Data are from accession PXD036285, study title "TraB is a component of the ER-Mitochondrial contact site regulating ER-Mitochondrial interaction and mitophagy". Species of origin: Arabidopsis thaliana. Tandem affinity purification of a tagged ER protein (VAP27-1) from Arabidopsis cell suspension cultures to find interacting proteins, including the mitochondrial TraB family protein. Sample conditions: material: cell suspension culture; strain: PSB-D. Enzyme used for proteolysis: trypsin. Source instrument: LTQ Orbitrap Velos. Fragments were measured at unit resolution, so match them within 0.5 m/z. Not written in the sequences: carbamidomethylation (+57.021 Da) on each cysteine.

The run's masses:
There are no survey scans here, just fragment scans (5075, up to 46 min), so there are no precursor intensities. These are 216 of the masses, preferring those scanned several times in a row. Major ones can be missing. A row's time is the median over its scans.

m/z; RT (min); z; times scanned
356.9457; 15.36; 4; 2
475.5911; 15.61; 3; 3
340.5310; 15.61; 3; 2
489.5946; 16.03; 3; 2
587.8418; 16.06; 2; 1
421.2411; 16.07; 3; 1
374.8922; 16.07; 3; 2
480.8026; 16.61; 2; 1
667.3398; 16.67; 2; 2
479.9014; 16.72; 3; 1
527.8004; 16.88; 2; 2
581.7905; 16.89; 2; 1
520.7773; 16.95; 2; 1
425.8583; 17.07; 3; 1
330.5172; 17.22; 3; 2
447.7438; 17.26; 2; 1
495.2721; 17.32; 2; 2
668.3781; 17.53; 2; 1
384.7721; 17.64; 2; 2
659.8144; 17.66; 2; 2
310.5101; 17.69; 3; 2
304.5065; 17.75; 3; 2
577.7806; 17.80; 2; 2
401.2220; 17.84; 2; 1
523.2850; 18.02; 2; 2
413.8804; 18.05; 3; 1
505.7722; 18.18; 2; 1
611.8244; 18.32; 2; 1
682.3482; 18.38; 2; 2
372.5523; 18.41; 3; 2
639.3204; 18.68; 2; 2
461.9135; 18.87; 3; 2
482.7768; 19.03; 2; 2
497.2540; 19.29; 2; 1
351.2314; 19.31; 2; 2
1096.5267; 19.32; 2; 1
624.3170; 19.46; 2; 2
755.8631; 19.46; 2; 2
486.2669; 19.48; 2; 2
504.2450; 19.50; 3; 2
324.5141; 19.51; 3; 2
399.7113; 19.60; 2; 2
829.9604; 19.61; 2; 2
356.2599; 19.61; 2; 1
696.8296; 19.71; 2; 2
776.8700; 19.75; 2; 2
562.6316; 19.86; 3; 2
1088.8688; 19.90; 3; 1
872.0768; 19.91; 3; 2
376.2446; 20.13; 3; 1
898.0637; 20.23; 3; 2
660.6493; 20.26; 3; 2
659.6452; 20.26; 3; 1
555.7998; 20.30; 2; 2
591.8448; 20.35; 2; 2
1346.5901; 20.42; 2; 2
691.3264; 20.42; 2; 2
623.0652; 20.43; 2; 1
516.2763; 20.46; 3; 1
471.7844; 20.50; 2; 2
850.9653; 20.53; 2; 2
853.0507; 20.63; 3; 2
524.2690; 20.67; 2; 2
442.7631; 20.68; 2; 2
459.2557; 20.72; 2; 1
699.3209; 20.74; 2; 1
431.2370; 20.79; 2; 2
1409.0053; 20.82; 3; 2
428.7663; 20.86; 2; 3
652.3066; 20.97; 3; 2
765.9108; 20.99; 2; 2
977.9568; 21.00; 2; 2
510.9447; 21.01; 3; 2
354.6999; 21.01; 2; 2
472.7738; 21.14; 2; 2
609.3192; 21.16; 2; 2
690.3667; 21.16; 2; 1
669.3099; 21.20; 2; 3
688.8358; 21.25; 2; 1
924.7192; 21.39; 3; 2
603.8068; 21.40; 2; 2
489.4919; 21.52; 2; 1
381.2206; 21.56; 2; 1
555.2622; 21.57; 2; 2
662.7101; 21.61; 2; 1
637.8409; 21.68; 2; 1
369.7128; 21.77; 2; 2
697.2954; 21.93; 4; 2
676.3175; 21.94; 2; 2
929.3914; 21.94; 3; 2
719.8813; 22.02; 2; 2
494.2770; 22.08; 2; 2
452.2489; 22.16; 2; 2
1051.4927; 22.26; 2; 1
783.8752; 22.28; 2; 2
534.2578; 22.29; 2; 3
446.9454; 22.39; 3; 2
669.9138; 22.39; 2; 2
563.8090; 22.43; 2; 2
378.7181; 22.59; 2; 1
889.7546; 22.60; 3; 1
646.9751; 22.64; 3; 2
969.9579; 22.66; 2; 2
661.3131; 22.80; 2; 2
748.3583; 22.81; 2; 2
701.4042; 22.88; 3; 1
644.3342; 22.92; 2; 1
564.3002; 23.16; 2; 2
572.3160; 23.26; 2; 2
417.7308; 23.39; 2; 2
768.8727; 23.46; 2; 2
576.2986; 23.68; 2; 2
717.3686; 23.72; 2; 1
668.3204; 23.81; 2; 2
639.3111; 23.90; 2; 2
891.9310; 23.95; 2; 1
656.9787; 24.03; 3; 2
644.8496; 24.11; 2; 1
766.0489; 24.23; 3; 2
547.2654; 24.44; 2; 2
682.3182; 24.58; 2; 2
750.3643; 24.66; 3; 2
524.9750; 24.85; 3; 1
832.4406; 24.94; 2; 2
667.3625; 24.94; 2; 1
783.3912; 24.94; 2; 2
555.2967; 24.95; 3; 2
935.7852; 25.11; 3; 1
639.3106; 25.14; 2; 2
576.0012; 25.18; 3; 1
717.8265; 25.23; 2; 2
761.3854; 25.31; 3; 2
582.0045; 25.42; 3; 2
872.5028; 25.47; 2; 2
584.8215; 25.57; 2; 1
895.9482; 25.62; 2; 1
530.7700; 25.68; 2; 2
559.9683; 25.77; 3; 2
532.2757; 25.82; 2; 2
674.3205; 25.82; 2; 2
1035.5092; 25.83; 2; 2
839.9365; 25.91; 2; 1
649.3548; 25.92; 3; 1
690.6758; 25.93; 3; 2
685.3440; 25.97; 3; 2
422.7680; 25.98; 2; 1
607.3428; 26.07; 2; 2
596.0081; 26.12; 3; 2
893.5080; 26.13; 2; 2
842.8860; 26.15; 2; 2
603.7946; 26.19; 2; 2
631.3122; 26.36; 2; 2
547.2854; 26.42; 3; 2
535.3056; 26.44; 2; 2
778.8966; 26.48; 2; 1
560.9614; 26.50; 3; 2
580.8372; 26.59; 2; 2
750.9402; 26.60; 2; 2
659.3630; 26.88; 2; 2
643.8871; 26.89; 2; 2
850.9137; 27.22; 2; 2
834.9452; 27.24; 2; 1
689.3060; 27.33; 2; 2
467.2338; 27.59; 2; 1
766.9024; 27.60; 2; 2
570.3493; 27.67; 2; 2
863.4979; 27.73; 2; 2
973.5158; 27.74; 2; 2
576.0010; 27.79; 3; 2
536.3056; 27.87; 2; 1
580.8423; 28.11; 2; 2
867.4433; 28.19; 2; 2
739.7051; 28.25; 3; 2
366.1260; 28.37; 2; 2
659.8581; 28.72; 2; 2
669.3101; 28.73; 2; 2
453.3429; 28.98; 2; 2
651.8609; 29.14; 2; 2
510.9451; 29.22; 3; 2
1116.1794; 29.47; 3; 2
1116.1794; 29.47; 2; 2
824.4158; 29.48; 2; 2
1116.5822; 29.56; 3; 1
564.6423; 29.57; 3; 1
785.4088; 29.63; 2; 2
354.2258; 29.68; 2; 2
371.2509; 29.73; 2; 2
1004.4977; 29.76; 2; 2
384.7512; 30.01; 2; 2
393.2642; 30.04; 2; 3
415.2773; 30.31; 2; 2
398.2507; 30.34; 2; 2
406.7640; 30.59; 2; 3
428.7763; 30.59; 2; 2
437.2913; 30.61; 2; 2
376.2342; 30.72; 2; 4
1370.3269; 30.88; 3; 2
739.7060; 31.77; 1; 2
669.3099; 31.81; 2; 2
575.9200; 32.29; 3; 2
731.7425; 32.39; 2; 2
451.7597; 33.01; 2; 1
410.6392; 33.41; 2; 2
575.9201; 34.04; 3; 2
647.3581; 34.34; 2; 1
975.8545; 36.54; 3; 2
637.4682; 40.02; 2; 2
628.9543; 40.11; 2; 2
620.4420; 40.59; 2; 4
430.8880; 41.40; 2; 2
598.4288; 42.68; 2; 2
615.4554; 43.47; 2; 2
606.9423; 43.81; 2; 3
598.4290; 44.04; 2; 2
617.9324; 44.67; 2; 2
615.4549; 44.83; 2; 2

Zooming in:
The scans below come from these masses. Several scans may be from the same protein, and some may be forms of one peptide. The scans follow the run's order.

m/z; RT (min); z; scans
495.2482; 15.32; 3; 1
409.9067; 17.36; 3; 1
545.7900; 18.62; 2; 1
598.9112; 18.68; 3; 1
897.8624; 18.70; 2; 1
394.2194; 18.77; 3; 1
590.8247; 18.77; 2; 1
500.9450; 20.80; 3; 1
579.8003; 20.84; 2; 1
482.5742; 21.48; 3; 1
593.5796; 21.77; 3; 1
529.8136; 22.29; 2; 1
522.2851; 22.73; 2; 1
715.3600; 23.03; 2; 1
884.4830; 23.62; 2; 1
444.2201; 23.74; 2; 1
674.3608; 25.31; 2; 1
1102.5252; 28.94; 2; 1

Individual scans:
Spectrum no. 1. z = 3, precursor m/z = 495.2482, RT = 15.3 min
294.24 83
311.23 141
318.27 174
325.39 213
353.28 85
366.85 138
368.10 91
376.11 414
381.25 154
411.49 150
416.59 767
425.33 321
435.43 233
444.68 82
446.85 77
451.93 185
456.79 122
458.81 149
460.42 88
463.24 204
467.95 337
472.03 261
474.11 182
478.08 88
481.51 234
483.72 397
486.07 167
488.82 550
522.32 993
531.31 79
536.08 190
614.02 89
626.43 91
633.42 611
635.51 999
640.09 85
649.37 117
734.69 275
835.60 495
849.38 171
Best match: AM(+15.99)GHHVTVISSSNK
Match confidence: 0.99
Source protein: Cinnamyl alcohol dehydrogenase 5 (CAD5, O49482)
Matched peaks:
294.24 83 ?
311.23 141 ?
318.27 174 y6++
325.39 213 b6++
353.28 85 ?
366.85 138 b7-H2O++
368.10 91 y7++
376.11 414 b7++
381.25 154 ?
411.49 150 ?
416.59 767 b8-H2O++
425.33 321 b8++
435.43 233 y4+
444.68 82 ?
446.85 77 b13+++
451.93 185 ?
456.79 122 ?
458.81 149 ?
460.42 88 ?
463.24 204 ?
467.95 337 y9++
472.03 261 y13+++
474.11 182 ?
478.08 88 ?
481.51 234 ?
483.72 397 ?
486.07 167 ?
488.82 550 ?
522.32 993 y5+
531.31 79 ?
536.08 190 ?
614.02 89 ?
626.43 91 ?
633.42 611 y12++
635.51 999 y6+
640.09 85 ?
649.37 117 b6+
734.69 275 y7+
835.60 495 y8+
849.38 171 b8+

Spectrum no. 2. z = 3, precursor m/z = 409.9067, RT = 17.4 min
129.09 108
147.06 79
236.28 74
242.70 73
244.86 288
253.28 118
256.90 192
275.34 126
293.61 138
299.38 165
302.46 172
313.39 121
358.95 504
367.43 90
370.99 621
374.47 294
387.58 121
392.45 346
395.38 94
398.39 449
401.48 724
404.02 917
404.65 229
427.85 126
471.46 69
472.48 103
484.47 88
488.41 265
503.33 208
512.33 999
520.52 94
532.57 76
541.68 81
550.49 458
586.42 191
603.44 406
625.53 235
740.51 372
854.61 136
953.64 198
Best match: LANAAALPM(+15.99)VLK
Match confidence: 0.25
Could also be: IANAAALPM(+15.99)VLK, 0.25
Source protein: Uncharacterized protein (C24_LOCUS25472, A0A5S9YG27), if the peptide is right
Matched peaks under the best match:
129.09 108 y1-H2O+
147.06 79 y1+
236.28 74 ?
242.70 73 ?
244.86 288 ?
253.28 118 ?
256.90 192 b6++
275.34 126 ?
293.61 138 ?
299.38 165 b3+
302.46 172 y5++
313.39 121 b7++
358.95 504 y6++
367.43 90 ?
370.99 621 ?
374.47 294 ?
387.58 121 ?
392.45 346 ?
395.38 94 ?
398.39 449 ?
401.48 724 ?
404.02 917 precursor-H2O+++
404.65 229 ?
427.85 126 ?
471.46 69 ?
472.48 103 ?
484.47 88 ?
488.41 265 y4-H2O+
503.33 208 ?
512.33 999 b6+
520.52 94 ?
532.57 76 b11-H2O++
541.68 81 b11++
550.49 458 ?
586.42 191 y5-NH3+
603.44 406 y5+
625.53 235 b7+
740.51 372 ?
854.61 136 ?
953.64 198 ?

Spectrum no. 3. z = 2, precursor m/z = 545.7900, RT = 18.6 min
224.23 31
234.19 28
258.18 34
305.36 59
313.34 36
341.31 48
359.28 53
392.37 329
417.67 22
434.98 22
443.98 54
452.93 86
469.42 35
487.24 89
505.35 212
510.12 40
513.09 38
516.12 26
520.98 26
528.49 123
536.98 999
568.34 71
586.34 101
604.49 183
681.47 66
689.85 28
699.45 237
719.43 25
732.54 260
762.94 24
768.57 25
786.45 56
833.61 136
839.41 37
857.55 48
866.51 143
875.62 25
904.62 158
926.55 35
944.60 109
Best match: ADATQVISASK
Match confidence: 0.99
Source protein: Uncharacterized protein (AXX17_At4g16310, A0A178UZF5)
Matched peaks:
224.23 31 ?
234.19 28 y2+
258.18 34 b3+
305.36 59 y3+
313.34 36 ?
341.31 48 b4-H2O+
359.28 53 b4+
392.37 329 y4+
417.67 22 ?
434.98 22 ?
443.98 54 ?
452.93 86 y9++
469.42 35 b5-H2O+
487.24 89 b5+
505.35 212 y5+
510.12 40 ?
513.09 38 ?
516.12 26 ?
520.98 26 ?
528.49 123 ?
536.98 999 precursor-H2O++
568.34 71 b6-H2O+
586.34 101 b6+
604.49 183 y6+
681.47 66 b7-H2O+
689.85 28 ?
699.45 237 b7+
719.43 25 ?
732.54 260 y7+
762.94 24 ?
768.57 25 b8-H2O+
786.45 56 b8+
833.61 136 y8+
839.41 37 ?
857.55 48 b9+
866.51 143 ?
875.62 25 ?
904.62 158 y9+
926.55 35 b10-H2O+
944.60 109 b10+

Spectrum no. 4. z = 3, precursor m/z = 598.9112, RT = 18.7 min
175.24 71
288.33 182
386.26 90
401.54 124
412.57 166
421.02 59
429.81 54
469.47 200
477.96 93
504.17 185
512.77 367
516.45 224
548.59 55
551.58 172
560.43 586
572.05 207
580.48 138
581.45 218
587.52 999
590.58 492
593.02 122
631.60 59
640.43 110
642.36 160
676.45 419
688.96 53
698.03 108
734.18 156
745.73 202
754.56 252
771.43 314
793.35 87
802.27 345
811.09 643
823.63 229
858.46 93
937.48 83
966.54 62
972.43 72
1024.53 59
Best match: HCQSEESNM(+15.99)CDLLR
Match confidence: 0.99
Source protein: a variant or close relative of Alcohol dehydrogenase class-P (ADH1, P06525)
Matched peaks:
175.24 71 y1+
288.33 182 y2+
386.26 90 b6++
401.54 124 y3+
412.57 166 y6++
421.02 59 ?
429.81 54 b7++
469.47 200 y7++
477.96 93 b8-H2O++
504.17 185 ?
512.77 367 y8++
516.45 224 y4+
548.59 55 ?
551.58 172 ?
560.43 586 b9++
572.05 207 ?
580.48 138 ?
581.45 218 ?
587.52 999 ?
590.58 492 ?
593.02 122 precursor-H2O+++
631.60 59 ?
640.43 110 b10++
642.36 160 b5+
676.45 419 y5+
688.96 53 b11-H2O++
698.03 108 b11++
734.18 156 ?
745.73 202 ?
754.56 252 b12++
771.43 314 b6+
793.35 87 ?
802.27 345 ?
811.09 643 b13++
823.63 229 y6+
858.46 93 b7+
937.48 83 y7+
966.54 62 ?
972.43 72 b8+
1024.53 59 y8+

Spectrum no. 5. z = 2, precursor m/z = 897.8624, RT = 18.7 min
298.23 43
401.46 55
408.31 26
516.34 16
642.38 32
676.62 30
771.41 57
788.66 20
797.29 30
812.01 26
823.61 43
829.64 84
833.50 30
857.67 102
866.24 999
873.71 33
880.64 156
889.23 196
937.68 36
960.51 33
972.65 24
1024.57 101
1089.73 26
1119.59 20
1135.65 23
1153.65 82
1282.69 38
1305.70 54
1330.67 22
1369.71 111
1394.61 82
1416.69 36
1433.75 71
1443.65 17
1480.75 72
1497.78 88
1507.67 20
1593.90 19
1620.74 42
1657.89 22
The same neutral mass as scan 4, in a different charge state and at about the same time. Recurring here: scan 4's b5+, b6+, b8+, y3+, y4+, y6+, y7+ and y8+.
Best match: HCQSEESNM(+15.99)CDLLR
Match confidence: 0.99
Source protein: a variant or close relative of Alcohol dehydrogenase class-P (ADH1, P06525)
Matched peaks:
298.23 43 b2+
401.46 55 y3+
408.31 26 b3-H2O+
516.34 16 y4+
642.38 32 b5+
676.62 30 ?
771.41 57 b6+
788.66 20 ?
797.29 30 ?
812.01 26 ?
823.61 43 y6+
829.64 84 y13++
833.50 30 ?
857.67 102 ?
866.24 999 ?
873.71 33 ?
880.64 156 ?
889.23 196 precursor-H2O++
937.68 36 y7+
960.51 33 ?
972.65 24 b8+
1024.57 101 y8+
1089.73 26 ?
1119.59 20 b9+
1135.65 23 y9-H2O+
1153.65 82 y9+
1282.69 38 y10+
1305.70 54 ?
1330.67 22 ?
1369.71 111 y11+
1394.61 82 b11+
1416.69 36 ?
1433.75 71 ?
1443.65 17 ?
1480.75 72 y12-NH3+
1497.78 88 y12+
1507.67 20 b12+
1593.90 19 ?
1620.74 42 b13+
1657.89 22 y13+

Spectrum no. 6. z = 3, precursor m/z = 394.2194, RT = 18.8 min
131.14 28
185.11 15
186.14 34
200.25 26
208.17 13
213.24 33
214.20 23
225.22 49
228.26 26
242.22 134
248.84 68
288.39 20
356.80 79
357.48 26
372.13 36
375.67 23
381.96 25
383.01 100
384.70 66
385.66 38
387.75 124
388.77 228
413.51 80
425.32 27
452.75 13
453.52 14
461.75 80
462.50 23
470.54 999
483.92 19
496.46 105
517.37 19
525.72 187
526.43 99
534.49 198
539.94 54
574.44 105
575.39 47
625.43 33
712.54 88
Best match: LQNLSEAHIR
Match confidence: 0.99
Source protein: Uncharacterized protein (AXX17_At4g16310, A0A178UZF5)
Matched peaks:
131.14 28 ?
185.11 15 ?
186.14 34 ?
200.25 26 ?
208.17 13 ?
213.24 33 y3++
214.20 23 ?
225.22 49 b2-NH3+
228.26 26 ?
242.22 134 b2+
248.84 68 y4++
288.39 20 ?
356.80 79 ?
357.48 26 ?
372.13 36 ?
375.67 23 ?
381.96 25 ?
383.01 100 ?
384.70 66 ?
385.66 38 ?
387.75 124 ?
388.77 228 ?
413.51 80 y7++
425.32 27 y3+
452.75 13 ?
453.52 14 ?
461.75 80 ?
462.50 23 ?
470.54 999 y8++
483.92 19 ?
496.46 105 y4+
517.37 19 ?
525.72 187 y9-H2O++ or y9-NH3++
526.43 99 ?
534.49 198 y9++
539.94 54 ?
574.44 105 ?
575.39 47 ?
625.43 33 y5+
712.54 88 y6+

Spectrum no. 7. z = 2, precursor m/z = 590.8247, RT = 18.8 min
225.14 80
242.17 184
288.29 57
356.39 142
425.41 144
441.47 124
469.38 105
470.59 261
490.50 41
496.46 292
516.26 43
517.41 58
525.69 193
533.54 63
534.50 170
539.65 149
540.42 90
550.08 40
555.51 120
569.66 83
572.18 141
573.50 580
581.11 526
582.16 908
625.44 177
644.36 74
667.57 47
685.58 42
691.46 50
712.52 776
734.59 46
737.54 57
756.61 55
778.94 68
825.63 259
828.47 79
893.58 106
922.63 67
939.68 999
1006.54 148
Same neutral mass as scan 6, at another charge and at about the same time. The peaks in common include scan 6's b2+, y3+, y4+, y5+, y6+, y8++ and y9++.
Best match: LQNLSEAHIR
Match confidence: 0.99
Source protein: Uncharacterized protein (AXX17_At4g16310, A0A178UZF5)
Matched peaks:
225.14 80 b2-NH3+
242.17 184 b2+
288.29 57 y2+
356.39 142 b3+
425.41 144 y3+
441.47 124 a4+
469.38 105 b4+
470.59 261 y8++
490.50 41 ?
496.46 292 y4+
516.26 43 ?
517.41 58 ?
525.69 193 ?
533.54 63 ?
534.50 170 y9++
539.65 149 ?
540.42 90 ?
550.08 40 ?
555.51 120 ?
569.66 83 ?
572.18 141 ?
573.50 580 ?
581.11 526 ?
582.16 908 precursor-H2O++
625.44 177 y5+
644.36 74 ?
667.57 47 b6-H2O+
685.58 42 b6+
691.46 50 ?
712.52 776 y6+
734.59 46 ?
737.54 57 ?
756.61 55 b7+
778.94 68 ?
825.63 259 y7+
828.47 79 ?
893.58 106 b8+
922.63 67 y8-NH3+
939.68 999 y8+
1006.54 148 b9+

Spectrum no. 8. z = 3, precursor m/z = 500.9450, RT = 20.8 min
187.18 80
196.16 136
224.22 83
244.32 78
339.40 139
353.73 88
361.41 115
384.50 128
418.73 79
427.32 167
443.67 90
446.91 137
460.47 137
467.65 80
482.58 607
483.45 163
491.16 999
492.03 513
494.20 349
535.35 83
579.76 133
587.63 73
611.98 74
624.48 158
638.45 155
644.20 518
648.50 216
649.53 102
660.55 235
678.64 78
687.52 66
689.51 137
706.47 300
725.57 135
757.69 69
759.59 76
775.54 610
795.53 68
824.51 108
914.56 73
Best match: TLKGTFFGNYKPK
Match confidence: 0.99
Source protein: Alcohol dehydrogenase class-P (ADH1, P06525)
Matched peaks:
187.18 80 ?
196.16 136 ?
224.22 83 ?
244.32 78 y2+
339.40 139 ?
353.73 88 y6++
361.41 115 ?
384.50 128 ?
418.73 79 ?
427.32 167 ?
443.67 90 ?
446.91 137 ?
460.47 137 ?
467.65 80 y12+++
482.58 607 ?
483.45 163 ?
491.16 999 ?
492.03 513 ?
494.20 349 ?
535.35 83 y4+
579.76 133 y10++
587.63 73 ?
611.98 74 ?
624.48 158 ?
638.45 155 ?
644.20 518 y11++
648.50 216 b6+
649.53 102 ?
660.55 235 ?
678.64 78 ?
687.52 66 ?
689.51 137 ?
706.47 300 y6+
725.57 135 ?
757.69 69 ?
759.59 76 ?
775.54 610 ?
795.53 68 b7+
824.51 108 ?
914.56 73 ?

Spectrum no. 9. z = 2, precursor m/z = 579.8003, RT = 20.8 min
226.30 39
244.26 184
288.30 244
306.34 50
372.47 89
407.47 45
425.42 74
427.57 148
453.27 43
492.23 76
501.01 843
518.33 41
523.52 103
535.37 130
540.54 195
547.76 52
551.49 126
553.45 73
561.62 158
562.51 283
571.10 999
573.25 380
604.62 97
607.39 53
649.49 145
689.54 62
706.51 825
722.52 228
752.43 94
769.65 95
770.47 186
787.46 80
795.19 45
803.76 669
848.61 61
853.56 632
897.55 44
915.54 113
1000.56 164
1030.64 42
Against scan 8, the neutral mass is about 342.23 Da lighter. Recurring here: scan 8's y2+, y4+ and y6+. Moved by the same mass: scan 8's b6+ to 306.34 (b3+ here), b7+ to 453.27 (b4+ here).
Best match: GTFFGNYKPK
Match confidence: 0.99
Source protein: Alcohol dehydrogenase class-P (ADH1, P06525)
Matched peaks:
226.30 39 y2-H2O+
244.26 184 y2+
288.30 244 b3-H2O+
306.34 50 b3+
372.47 89 y3+
407.47 45 ?
425.42 74 a4+
427.57 148 y7++
453.27 43 b4+
492.23 76 b5-H2O+
501.01 843 y8++
518.33 41 y4-NH3+
523.52 103 ?
535.37 130 y4+
540.54 195 ?
547.76 52 ?
551.49 126 y9++
553.45 73 ?
561.62 158 ?
562.51 283 ?
571.10 999 precursor-H2O++
573.25 380 ?
604.62 97 ?
607.39 53 b6-NH3+
649.49 145 y5+
689.54 62 y6-NH3+
706.51 825 y6+
722.52 228 ?
752.43 94 ?
769.65 95 ?
770.47 186 b7-NH3+
787.46 80 b7+
795.19 45 ?
803.76 669 ?
848.61 61 ?
853.56 632 y7+
897.55 44 b8-H2O+
915.54 113 b8+
1000.56 164 y8+
1030.64 42 ?

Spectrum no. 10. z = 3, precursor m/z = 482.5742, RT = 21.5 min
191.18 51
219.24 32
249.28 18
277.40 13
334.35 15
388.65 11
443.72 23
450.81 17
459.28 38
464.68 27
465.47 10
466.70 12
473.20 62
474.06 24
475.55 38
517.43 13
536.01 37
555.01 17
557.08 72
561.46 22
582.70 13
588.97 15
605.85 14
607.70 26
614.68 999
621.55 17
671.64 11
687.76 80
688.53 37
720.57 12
Best match: AFDYM(+15.99)LKGESIR
Match confidence: 0.99
Source protein: Alcohol dehydrogenase class-P (ADH1, P06525)
Matched peaks:
191.18 51 a2+
219.24 32 b2+
249.28 18 ?
277.40 13 ?
334.35 15 ?
388.65 11 ?
443.72 23 ?
450.81 17 ?
459.28 38 y11+++
464.68 27 ?
465.47 10 ?
466.70 12 ?
473.20 62 ?
474.06 24 ?
475.55 38 y8++
517.43 13 ?
536.01 37 ?
555.01 17 ?
557.08 72 y9++
561.46 22 y5+
582.70 13 ?
588.97 15 ?
605.85 14 ?
607.70 26 ?
614.68 999 y10++
621.55 17 ?
671.64 11 ?
687.76 80 ?
688.53 37 ?
720.57 12 ?

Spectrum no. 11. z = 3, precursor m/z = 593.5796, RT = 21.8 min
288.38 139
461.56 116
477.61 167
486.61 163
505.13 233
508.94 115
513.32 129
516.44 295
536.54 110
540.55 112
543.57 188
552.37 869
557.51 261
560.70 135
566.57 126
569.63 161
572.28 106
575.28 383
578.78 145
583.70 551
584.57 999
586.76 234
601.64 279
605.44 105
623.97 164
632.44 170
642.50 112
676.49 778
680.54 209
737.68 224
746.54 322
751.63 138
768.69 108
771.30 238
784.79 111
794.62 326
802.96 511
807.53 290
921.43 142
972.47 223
Compared with scan 5, the neutral mass is about 15.99 Da lighter. Shared peaks include that scan's b6+, b8+ and y4+. Shifted by that mass: scan 5's y6+ to 807.53, y7+ to 921.43.
Best match: HCQSEESNMCDLLR
Match confidence: 0.99
Source protein: a variant or close relative of Alcohol dehydrogenase class-P (ADH1, P06525)
Matched peaks:
288.38 139 y2+
461.56 116 y7++
477.61 167 ?
486.61 163 ?
505.13 233 y8++
508.94 115 ?
513.32 129 b4+
516.44 295 y4+
536.54 110 ?
540.55 112 ?
543.57 188 ?
552.37 869 b9++
557.51 261 ?
560.70 135 ?
566.57 126 ?
569.63 161 y9++
572.28 106 ?
575.28 383 ?
578.78 145 ?
583.70 551 ?
584.57 999 ?
586.76 234 ?
601.64 279 ?
605.44 105 ?
623.97 164 ?
632.44 170 b10++
642.50 112 ?
676.49 778 y5+
680.54 209 ?
737.68 224 ?
746.54 322 b12++
751.63 138 ?
768.69 108 ?
771.30 238 b6+
784.79 111 ?
794.62 326 ?
802.96 511 b13++
807.53 290 y6+
921.43 142 y7+
972.47 223 b8+

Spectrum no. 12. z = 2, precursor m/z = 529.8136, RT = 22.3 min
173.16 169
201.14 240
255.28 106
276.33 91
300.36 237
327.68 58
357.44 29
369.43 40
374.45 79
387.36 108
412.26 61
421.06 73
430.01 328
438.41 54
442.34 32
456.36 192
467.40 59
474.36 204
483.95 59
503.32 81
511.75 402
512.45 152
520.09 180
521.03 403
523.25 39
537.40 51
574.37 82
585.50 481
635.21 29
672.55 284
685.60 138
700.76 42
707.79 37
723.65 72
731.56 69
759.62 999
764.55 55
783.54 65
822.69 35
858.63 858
Best match: SLVSSPLVTR
Match confidence: 0.99
Source protein: Uncharacterized protein (AXX17_At4g16310, A0A178UZF5)
Matched peaks:
173.16 169 a2+
201.14 240 b2+
255.28 106 ?
276.33 91 y2+
300.36 237 b3+
327.68 58 ?
357.44 29 y3-H2O+
369.43 40 b4-H2O+
374.45 79 ?
387.36 108 b4+
412.26 61 ?
421.06 73 ?
430.01 328 y8++
438.41 54 ?
442.34 32 ?
456.36 192 b5-H2O+
467.40 59 ?
474.36 204 b5+
483.95 59 ?
503.32 81 ?
511.75 402 ?
512.45 152 ?
520.09 180 ?
521.03 403 precursor-H2O++
523.25 39 ?
537.40 51 ?
574.37 82 ?
585.50 481 y5+
635.21 29 ?
672.55 284 y6+
685.60 138 ?
700.76 42 ?
707.79 37 ?
723.65 72 ?
731.56 69 ?
759.62 999 y7+
764.55 55 ?
783.54 65 b8+
822.69 35 ?
858.63 858 y8+

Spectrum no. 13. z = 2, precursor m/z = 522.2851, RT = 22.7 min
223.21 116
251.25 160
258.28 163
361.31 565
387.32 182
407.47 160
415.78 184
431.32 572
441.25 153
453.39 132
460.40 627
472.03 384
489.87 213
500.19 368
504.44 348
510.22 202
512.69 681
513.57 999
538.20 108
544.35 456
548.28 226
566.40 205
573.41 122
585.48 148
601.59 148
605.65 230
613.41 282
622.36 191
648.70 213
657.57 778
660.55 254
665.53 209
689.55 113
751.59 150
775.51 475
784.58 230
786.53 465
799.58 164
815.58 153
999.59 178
Best match: WAEIIGQAR
Match confidence: 0.99
Source protein: Protein EXPORTIN 1A (XPO1, Q9SMV6) (or a close relative)
Matched peaks:
223.21 116 ?
251.25 160 ?
258.28 163 b2+
361.31 565 ?
387.32 182 b3+
407.47 160 ?
415.78 184 ?
431.32 572 y4+
441.25 153 ?
453.39 132 ?
460.40 627 ?
472.03 384 ?
489.87 213 ?
500.19 368 b4+
504.44 348 ?
510.22 202 ?
512.69 681 ?
513.57 999 precursor-H2O++
538.20 108 ?
544.35 456 y5+
548.28 226 ?
566.40 205 ?
573.41 122 ?
585.48 148 ?
601.59 148 ?
605.65 230 ?
613.41 282 b5+
622.36 191 ?
648.70 213 ?
657.57 778 y6+
660.55 254 ?
665.53 209 ?
689.55 113 ?
751.59 150 ?
775.51 475 ?
784.58 230 ?
786.53 465 y7+
799.58 164 ?
815.58 153 ?
999.59 178 ?

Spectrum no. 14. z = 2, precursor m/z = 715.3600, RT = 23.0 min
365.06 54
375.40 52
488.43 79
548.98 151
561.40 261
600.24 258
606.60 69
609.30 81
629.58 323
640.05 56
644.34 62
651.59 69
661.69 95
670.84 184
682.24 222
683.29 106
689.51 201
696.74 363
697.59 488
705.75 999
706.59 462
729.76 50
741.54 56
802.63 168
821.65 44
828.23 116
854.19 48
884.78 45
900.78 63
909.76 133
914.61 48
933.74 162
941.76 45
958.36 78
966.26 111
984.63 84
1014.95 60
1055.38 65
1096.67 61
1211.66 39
Against scan 10, the neutral mass is about 16.00 Da lighter. Shared peaks include that scan's y5+. Shifted by that mass, divided by the ion's charge: that scan's y9++ to 548.98, y10++ to 606.60.
Best match: AFDYMLKGESIR
Match confidence: 0.99
Source protein: Alcohol dehydrogenase class-P (ADH1, P06525)
Matched peaks:
365.06 54 ?
375.40 52 y3+
488.43 79 ?
548.98 151 y9++
561.40 261 y5+
600.24 258 a5+
606.60 69 y10++
609.30 81 ?
629.58 323 ?
640.05 56 ?
644.34 62 ?
651.59 69 ?
661.69 95 ?
670.84 184 ?
682.24 222 ?
683.29 106 ?
689.51 201 y6+
696.74 363 ?
697.59 488 ?
705.75 999 ?
706.59 462 ?
729.76 50 ?
741.54 56 b6+
802.63 168 y7+
821.65 44 ?
828.23 116 ?
854.19 48 ?
884.78 45 ?
900.78 63 ?
909.76 133 ?
914.61 48 ?
933.74 162 y8+
941.76 45 ?
958.36 78 ?
966.26 111 ?
984.63 84 ?
1014.95 60 ?
1055.38 65 ?
1096.67 61 y9+
1211.66 39 y10+

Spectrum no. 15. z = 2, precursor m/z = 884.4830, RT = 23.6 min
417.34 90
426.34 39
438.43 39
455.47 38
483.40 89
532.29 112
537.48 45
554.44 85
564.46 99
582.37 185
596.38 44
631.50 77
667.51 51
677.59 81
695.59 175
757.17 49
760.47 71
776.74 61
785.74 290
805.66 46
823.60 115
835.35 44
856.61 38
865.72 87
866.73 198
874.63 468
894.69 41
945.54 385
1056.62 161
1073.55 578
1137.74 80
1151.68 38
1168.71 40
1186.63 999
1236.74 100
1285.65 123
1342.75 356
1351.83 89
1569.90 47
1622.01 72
Best match: VVGGLGVIQANEVDGNVK
Match confidence: 0.99
Source protein: Uncharacterized protein (AXX17_At4g16310, A0A178UZF5)
Matched peaks:
417.34 90 y4+
426.34 39 b5+
438.43 39 ?
455.47 38 a6+
483.40 89 b6+
532.29 112 y5+
537.48 45 y10++
554.44 85 a7+
564.46 99 b7-H2O+
582.37 185 b7+
596.38 44 ?
631.50 77 y6+
667.51 51 a8+
677.59 81 b8-H2O+
695.59 175 b8+
757.17 49 y15++
760.47 71 y7+
776.74 61 y16-H2O++
785.74 290 y16++
805.66 46 b9-H2O+
823.60 115 b9+
835.35 44 ?
856.61 38 y8-H2O+
865.72 87 ?
866.73 198 a10+
874.63 468 y8+
894.69 41 b10+
945.54 385 y9+
1056.62 161 y10-NH3+
1073.55 578 y10+
1137.74 80 b12+
1151.68 38 ?
1168.71 40 y11-H2O+
1186.63 999 y11+
1236.74 100 b13+
1285.65 123 y12+
1342.75 356 y13+
1351.83 89 b14+
1569.90 47 y16+
1622.01 72 b17+

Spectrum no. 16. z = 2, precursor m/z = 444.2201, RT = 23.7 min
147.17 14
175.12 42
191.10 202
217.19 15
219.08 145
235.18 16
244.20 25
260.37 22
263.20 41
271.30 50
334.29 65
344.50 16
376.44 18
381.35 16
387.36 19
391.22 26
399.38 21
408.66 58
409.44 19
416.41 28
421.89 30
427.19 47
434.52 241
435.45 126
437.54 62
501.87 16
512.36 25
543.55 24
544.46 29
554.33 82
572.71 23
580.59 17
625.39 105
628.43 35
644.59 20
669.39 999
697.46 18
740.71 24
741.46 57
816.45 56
Against scan 14, this peptide measures about 542.28 Da lighter. Recurring here: that scan's b6+. Moved by the same mass: that scan's y6+ to 147.17 (y1+ here), y7+ to 260.37 (y2+ here), y8+ to 391.22 (y3+ here), y9+ to 554.33 (y4+ here), y10+ to 669.39 (y5+ here).
Best match: AFDYMLK
Match confidence: 0.99
Source protein: Alcohol dehydrogenase class-P (ADH1, P06525)
Matched peaks:
147.17 14 y1+
175.12 42 ?
191.10 202 a2+
217.19 15 ?
219.08 145 b2+
235.18 16 ?
244.20 25 ?
260.37 22 y2+
263.20 41 ?
271.30 50 ?
334.29 65 b3+
344.50 16 ?
376.44 18 ?
381.35 16 ?
387.36 19 ?
391.22 26 y3+
399.38 21 ?
408.66 58 ?
409.44 19 ?
416.41 28 ?
421.89 30 ?
427.19 47 ?
434.52 241 ?
435.45 126 ?
437.54 62 ?
501.87 16 ?
512.36 25 ?
543.55 24 ?
544.46 29 ?
554.33 82 y4+
572.71 23 ?
580.59 17 ?
625.39 105 ?
628.43 35 b5+
644.59 20 ?
669.39 999 y5+
697.46 18 ?
740.71 24 ?
741.46 57 b6+
816.45 56 y6+

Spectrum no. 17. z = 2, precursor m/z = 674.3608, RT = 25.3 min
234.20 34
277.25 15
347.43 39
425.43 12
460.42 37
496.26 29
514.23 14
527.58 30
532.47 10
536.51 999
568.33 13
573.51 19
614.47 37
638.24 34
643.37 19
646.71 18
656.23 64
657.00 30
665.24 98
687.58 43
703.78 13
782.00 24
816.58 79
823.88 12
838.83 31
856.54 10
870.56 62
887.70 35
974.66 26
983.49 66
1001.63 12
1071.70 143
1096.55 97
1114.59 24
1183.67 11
Best match: EFPSAENILISK
Match confidence: 0.99
Source protein: Uncharacterized protein (AXX17_At4g16310, A0A178UZF5)
Matched peaks:
234.20 34 y2+
277.25 15 b2+
347.43 39 y3+
425.43 12 ?
460.42 37 y4+
496.26 29 ?
514.23 14 ?
527.58 30 y10-H2O++
532.47 10 ?
536.51 999 y10++
568.33 13 ?
573.51 19 y5+
614.47 37 ?
638.24 34 ?
643.37 19 b6-H2O+
646.71 18 ?
656.23 64 ?
657.00 30 ?
665.24 98 precursor-H2O++
687.58 43 y6+
703.78 13 ?
782.00 24 ?
816.58 79 y7+
823.88 12 ?
838.83 31 ?
856.54 10 ?
870.56 62 ?
887.70 35 y8+
974.66 26 y9+
983.49 66 b9-H2O+
1001.63 12 b9+
1071.70 143 y10+
1096.55 97 b10-H2O+
1114.59 24 b10+
1183.67 11 b11-H2O+

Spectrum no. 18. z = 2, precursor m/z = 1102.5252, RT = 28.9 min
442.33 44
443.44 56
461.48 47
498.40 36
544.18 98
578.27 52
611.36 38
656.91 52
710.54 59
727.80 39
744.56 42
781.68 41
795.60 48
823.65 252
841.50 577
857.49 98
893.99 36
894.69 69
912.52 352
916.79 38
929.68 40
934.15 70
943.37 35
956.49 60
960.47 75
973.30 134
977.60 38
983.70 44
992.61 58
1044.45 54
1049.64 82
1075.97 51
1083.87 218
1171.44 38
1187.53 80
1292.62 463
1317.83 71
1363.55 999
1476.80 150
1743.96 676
Best match: M(+15.99)LSIPGLIAPNEIQDEM(+15.99)VDS
Match confidence: 0.60
Source protein: Protein EXPORTIN 1A (XPO1, Q9SMV6), if the peptide is right
Matched peaks:
442.33 44 ?
443.44 56 b4-H2O+
461.48 47 b4+
498.40 36 ?
544.18 98 ?
578.27 52 y5-H2O+
611.36 38 ?
656.91 52 ?
710.54 59 b7-H2O+
727.80 39 ?
744.56 42 ?
781.68 41 ?
795.60 48 ?
823.65 252 b8-H2O+
841.50 577 b8+
857.49 98 ?
893.99 36 ?
894.69 69 b9-H2O+
912.52 352 b9+
916.79 38 ?
929.68 40 ?
934.15 70 ?
943.37 35 ?
956.49 60 ?
960.47 75 ?
973.30 134 ?
977.60 38 ?
983.70 44 ?
992.61 58 ?
1044.45 54 ?
1049.64 82 ?
1075.97 51 ?
1083.87 218 ?
1171.44 38 ?
1187.53 80 ?
1292.62 463 y11+
1317.83 71 ?
1363.55 999 y12+
1476.80 150 y13+ or b14-NH3+
1743.96 676 y16+

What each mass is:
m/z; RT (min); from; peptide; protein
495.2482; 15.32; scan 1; AM(+15.99)GHHVTVISSSNK; CAD5
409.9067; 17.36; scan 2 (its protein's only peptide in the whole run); LANAAALPM(+15.99)VLK (only a guess); Uncharacterized protein (A0A5S9YG27), if the peptide is right (rests on one peptide)
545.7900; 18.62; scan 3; ADATQVISASK; Uncharacterized protein (A0A178UZF5)
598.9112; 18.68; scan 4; HCQSEESNM(+15.99)CDLLR; a variant or close relative of ADH1
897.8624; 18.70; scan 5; HCQSEESNM(+15.99)CDLLR; a variant or close relative of ADH1
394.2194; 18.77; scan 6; LQNLSEAHIR; Uncharacterized protein (A0A178UZF5)
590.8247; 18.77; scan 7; LQNLSEAHIR; Uncharacterized protein (A0A178UZF5)
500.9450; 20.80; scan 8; TLKGTFFGNYKPK; ADH1
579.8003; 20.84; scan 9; GTFFGNYKPK; ADH1
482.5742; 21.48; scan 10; AFDYM(+15.99)LKGESIR; ADH1
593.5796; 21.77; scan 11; HCQSEESNMCDLLR; a variant or close relative of ADH1
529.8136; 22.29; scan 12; SLVSSPLVTR; Uncharacterized protein (A0A178UZF5)
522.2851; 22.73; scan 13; WAEIIGQAR; XPO1 (or a close relative)
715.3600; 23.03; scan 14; AFDYMLKGESIR; ADH1
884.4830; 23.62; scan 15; VVGGLGVIQANEVDGNVK; Uncharacterized protein (A0A178UZF5)
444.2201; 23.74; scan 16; AFDYMLK; ADH1
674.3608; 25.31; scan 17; EFPSAENILISK; Uncharacterized protein (A0A178UZF5)
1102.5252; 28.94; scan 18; M(+15.99)LSIPGLIAPNEIQDEM(+15.99)VDS (uncertain); XPO1, if the peptide is right

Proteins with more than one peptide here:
- Scans 3, 6, 7, 12, 15 and 17: 5 peptides of Uncharacterized protein (AXX17_At4g16310, A0A178UZF5). These scans cover residues 291-301, 394-405, 590-607 and 630-649 of its 785 residues.
- Scans 4, 5, 8, 9, 10, 11, 14 and 16: 5 peptides of Alcohol dehydrogenase class-P (ADH1, P06525) or of its close relatives.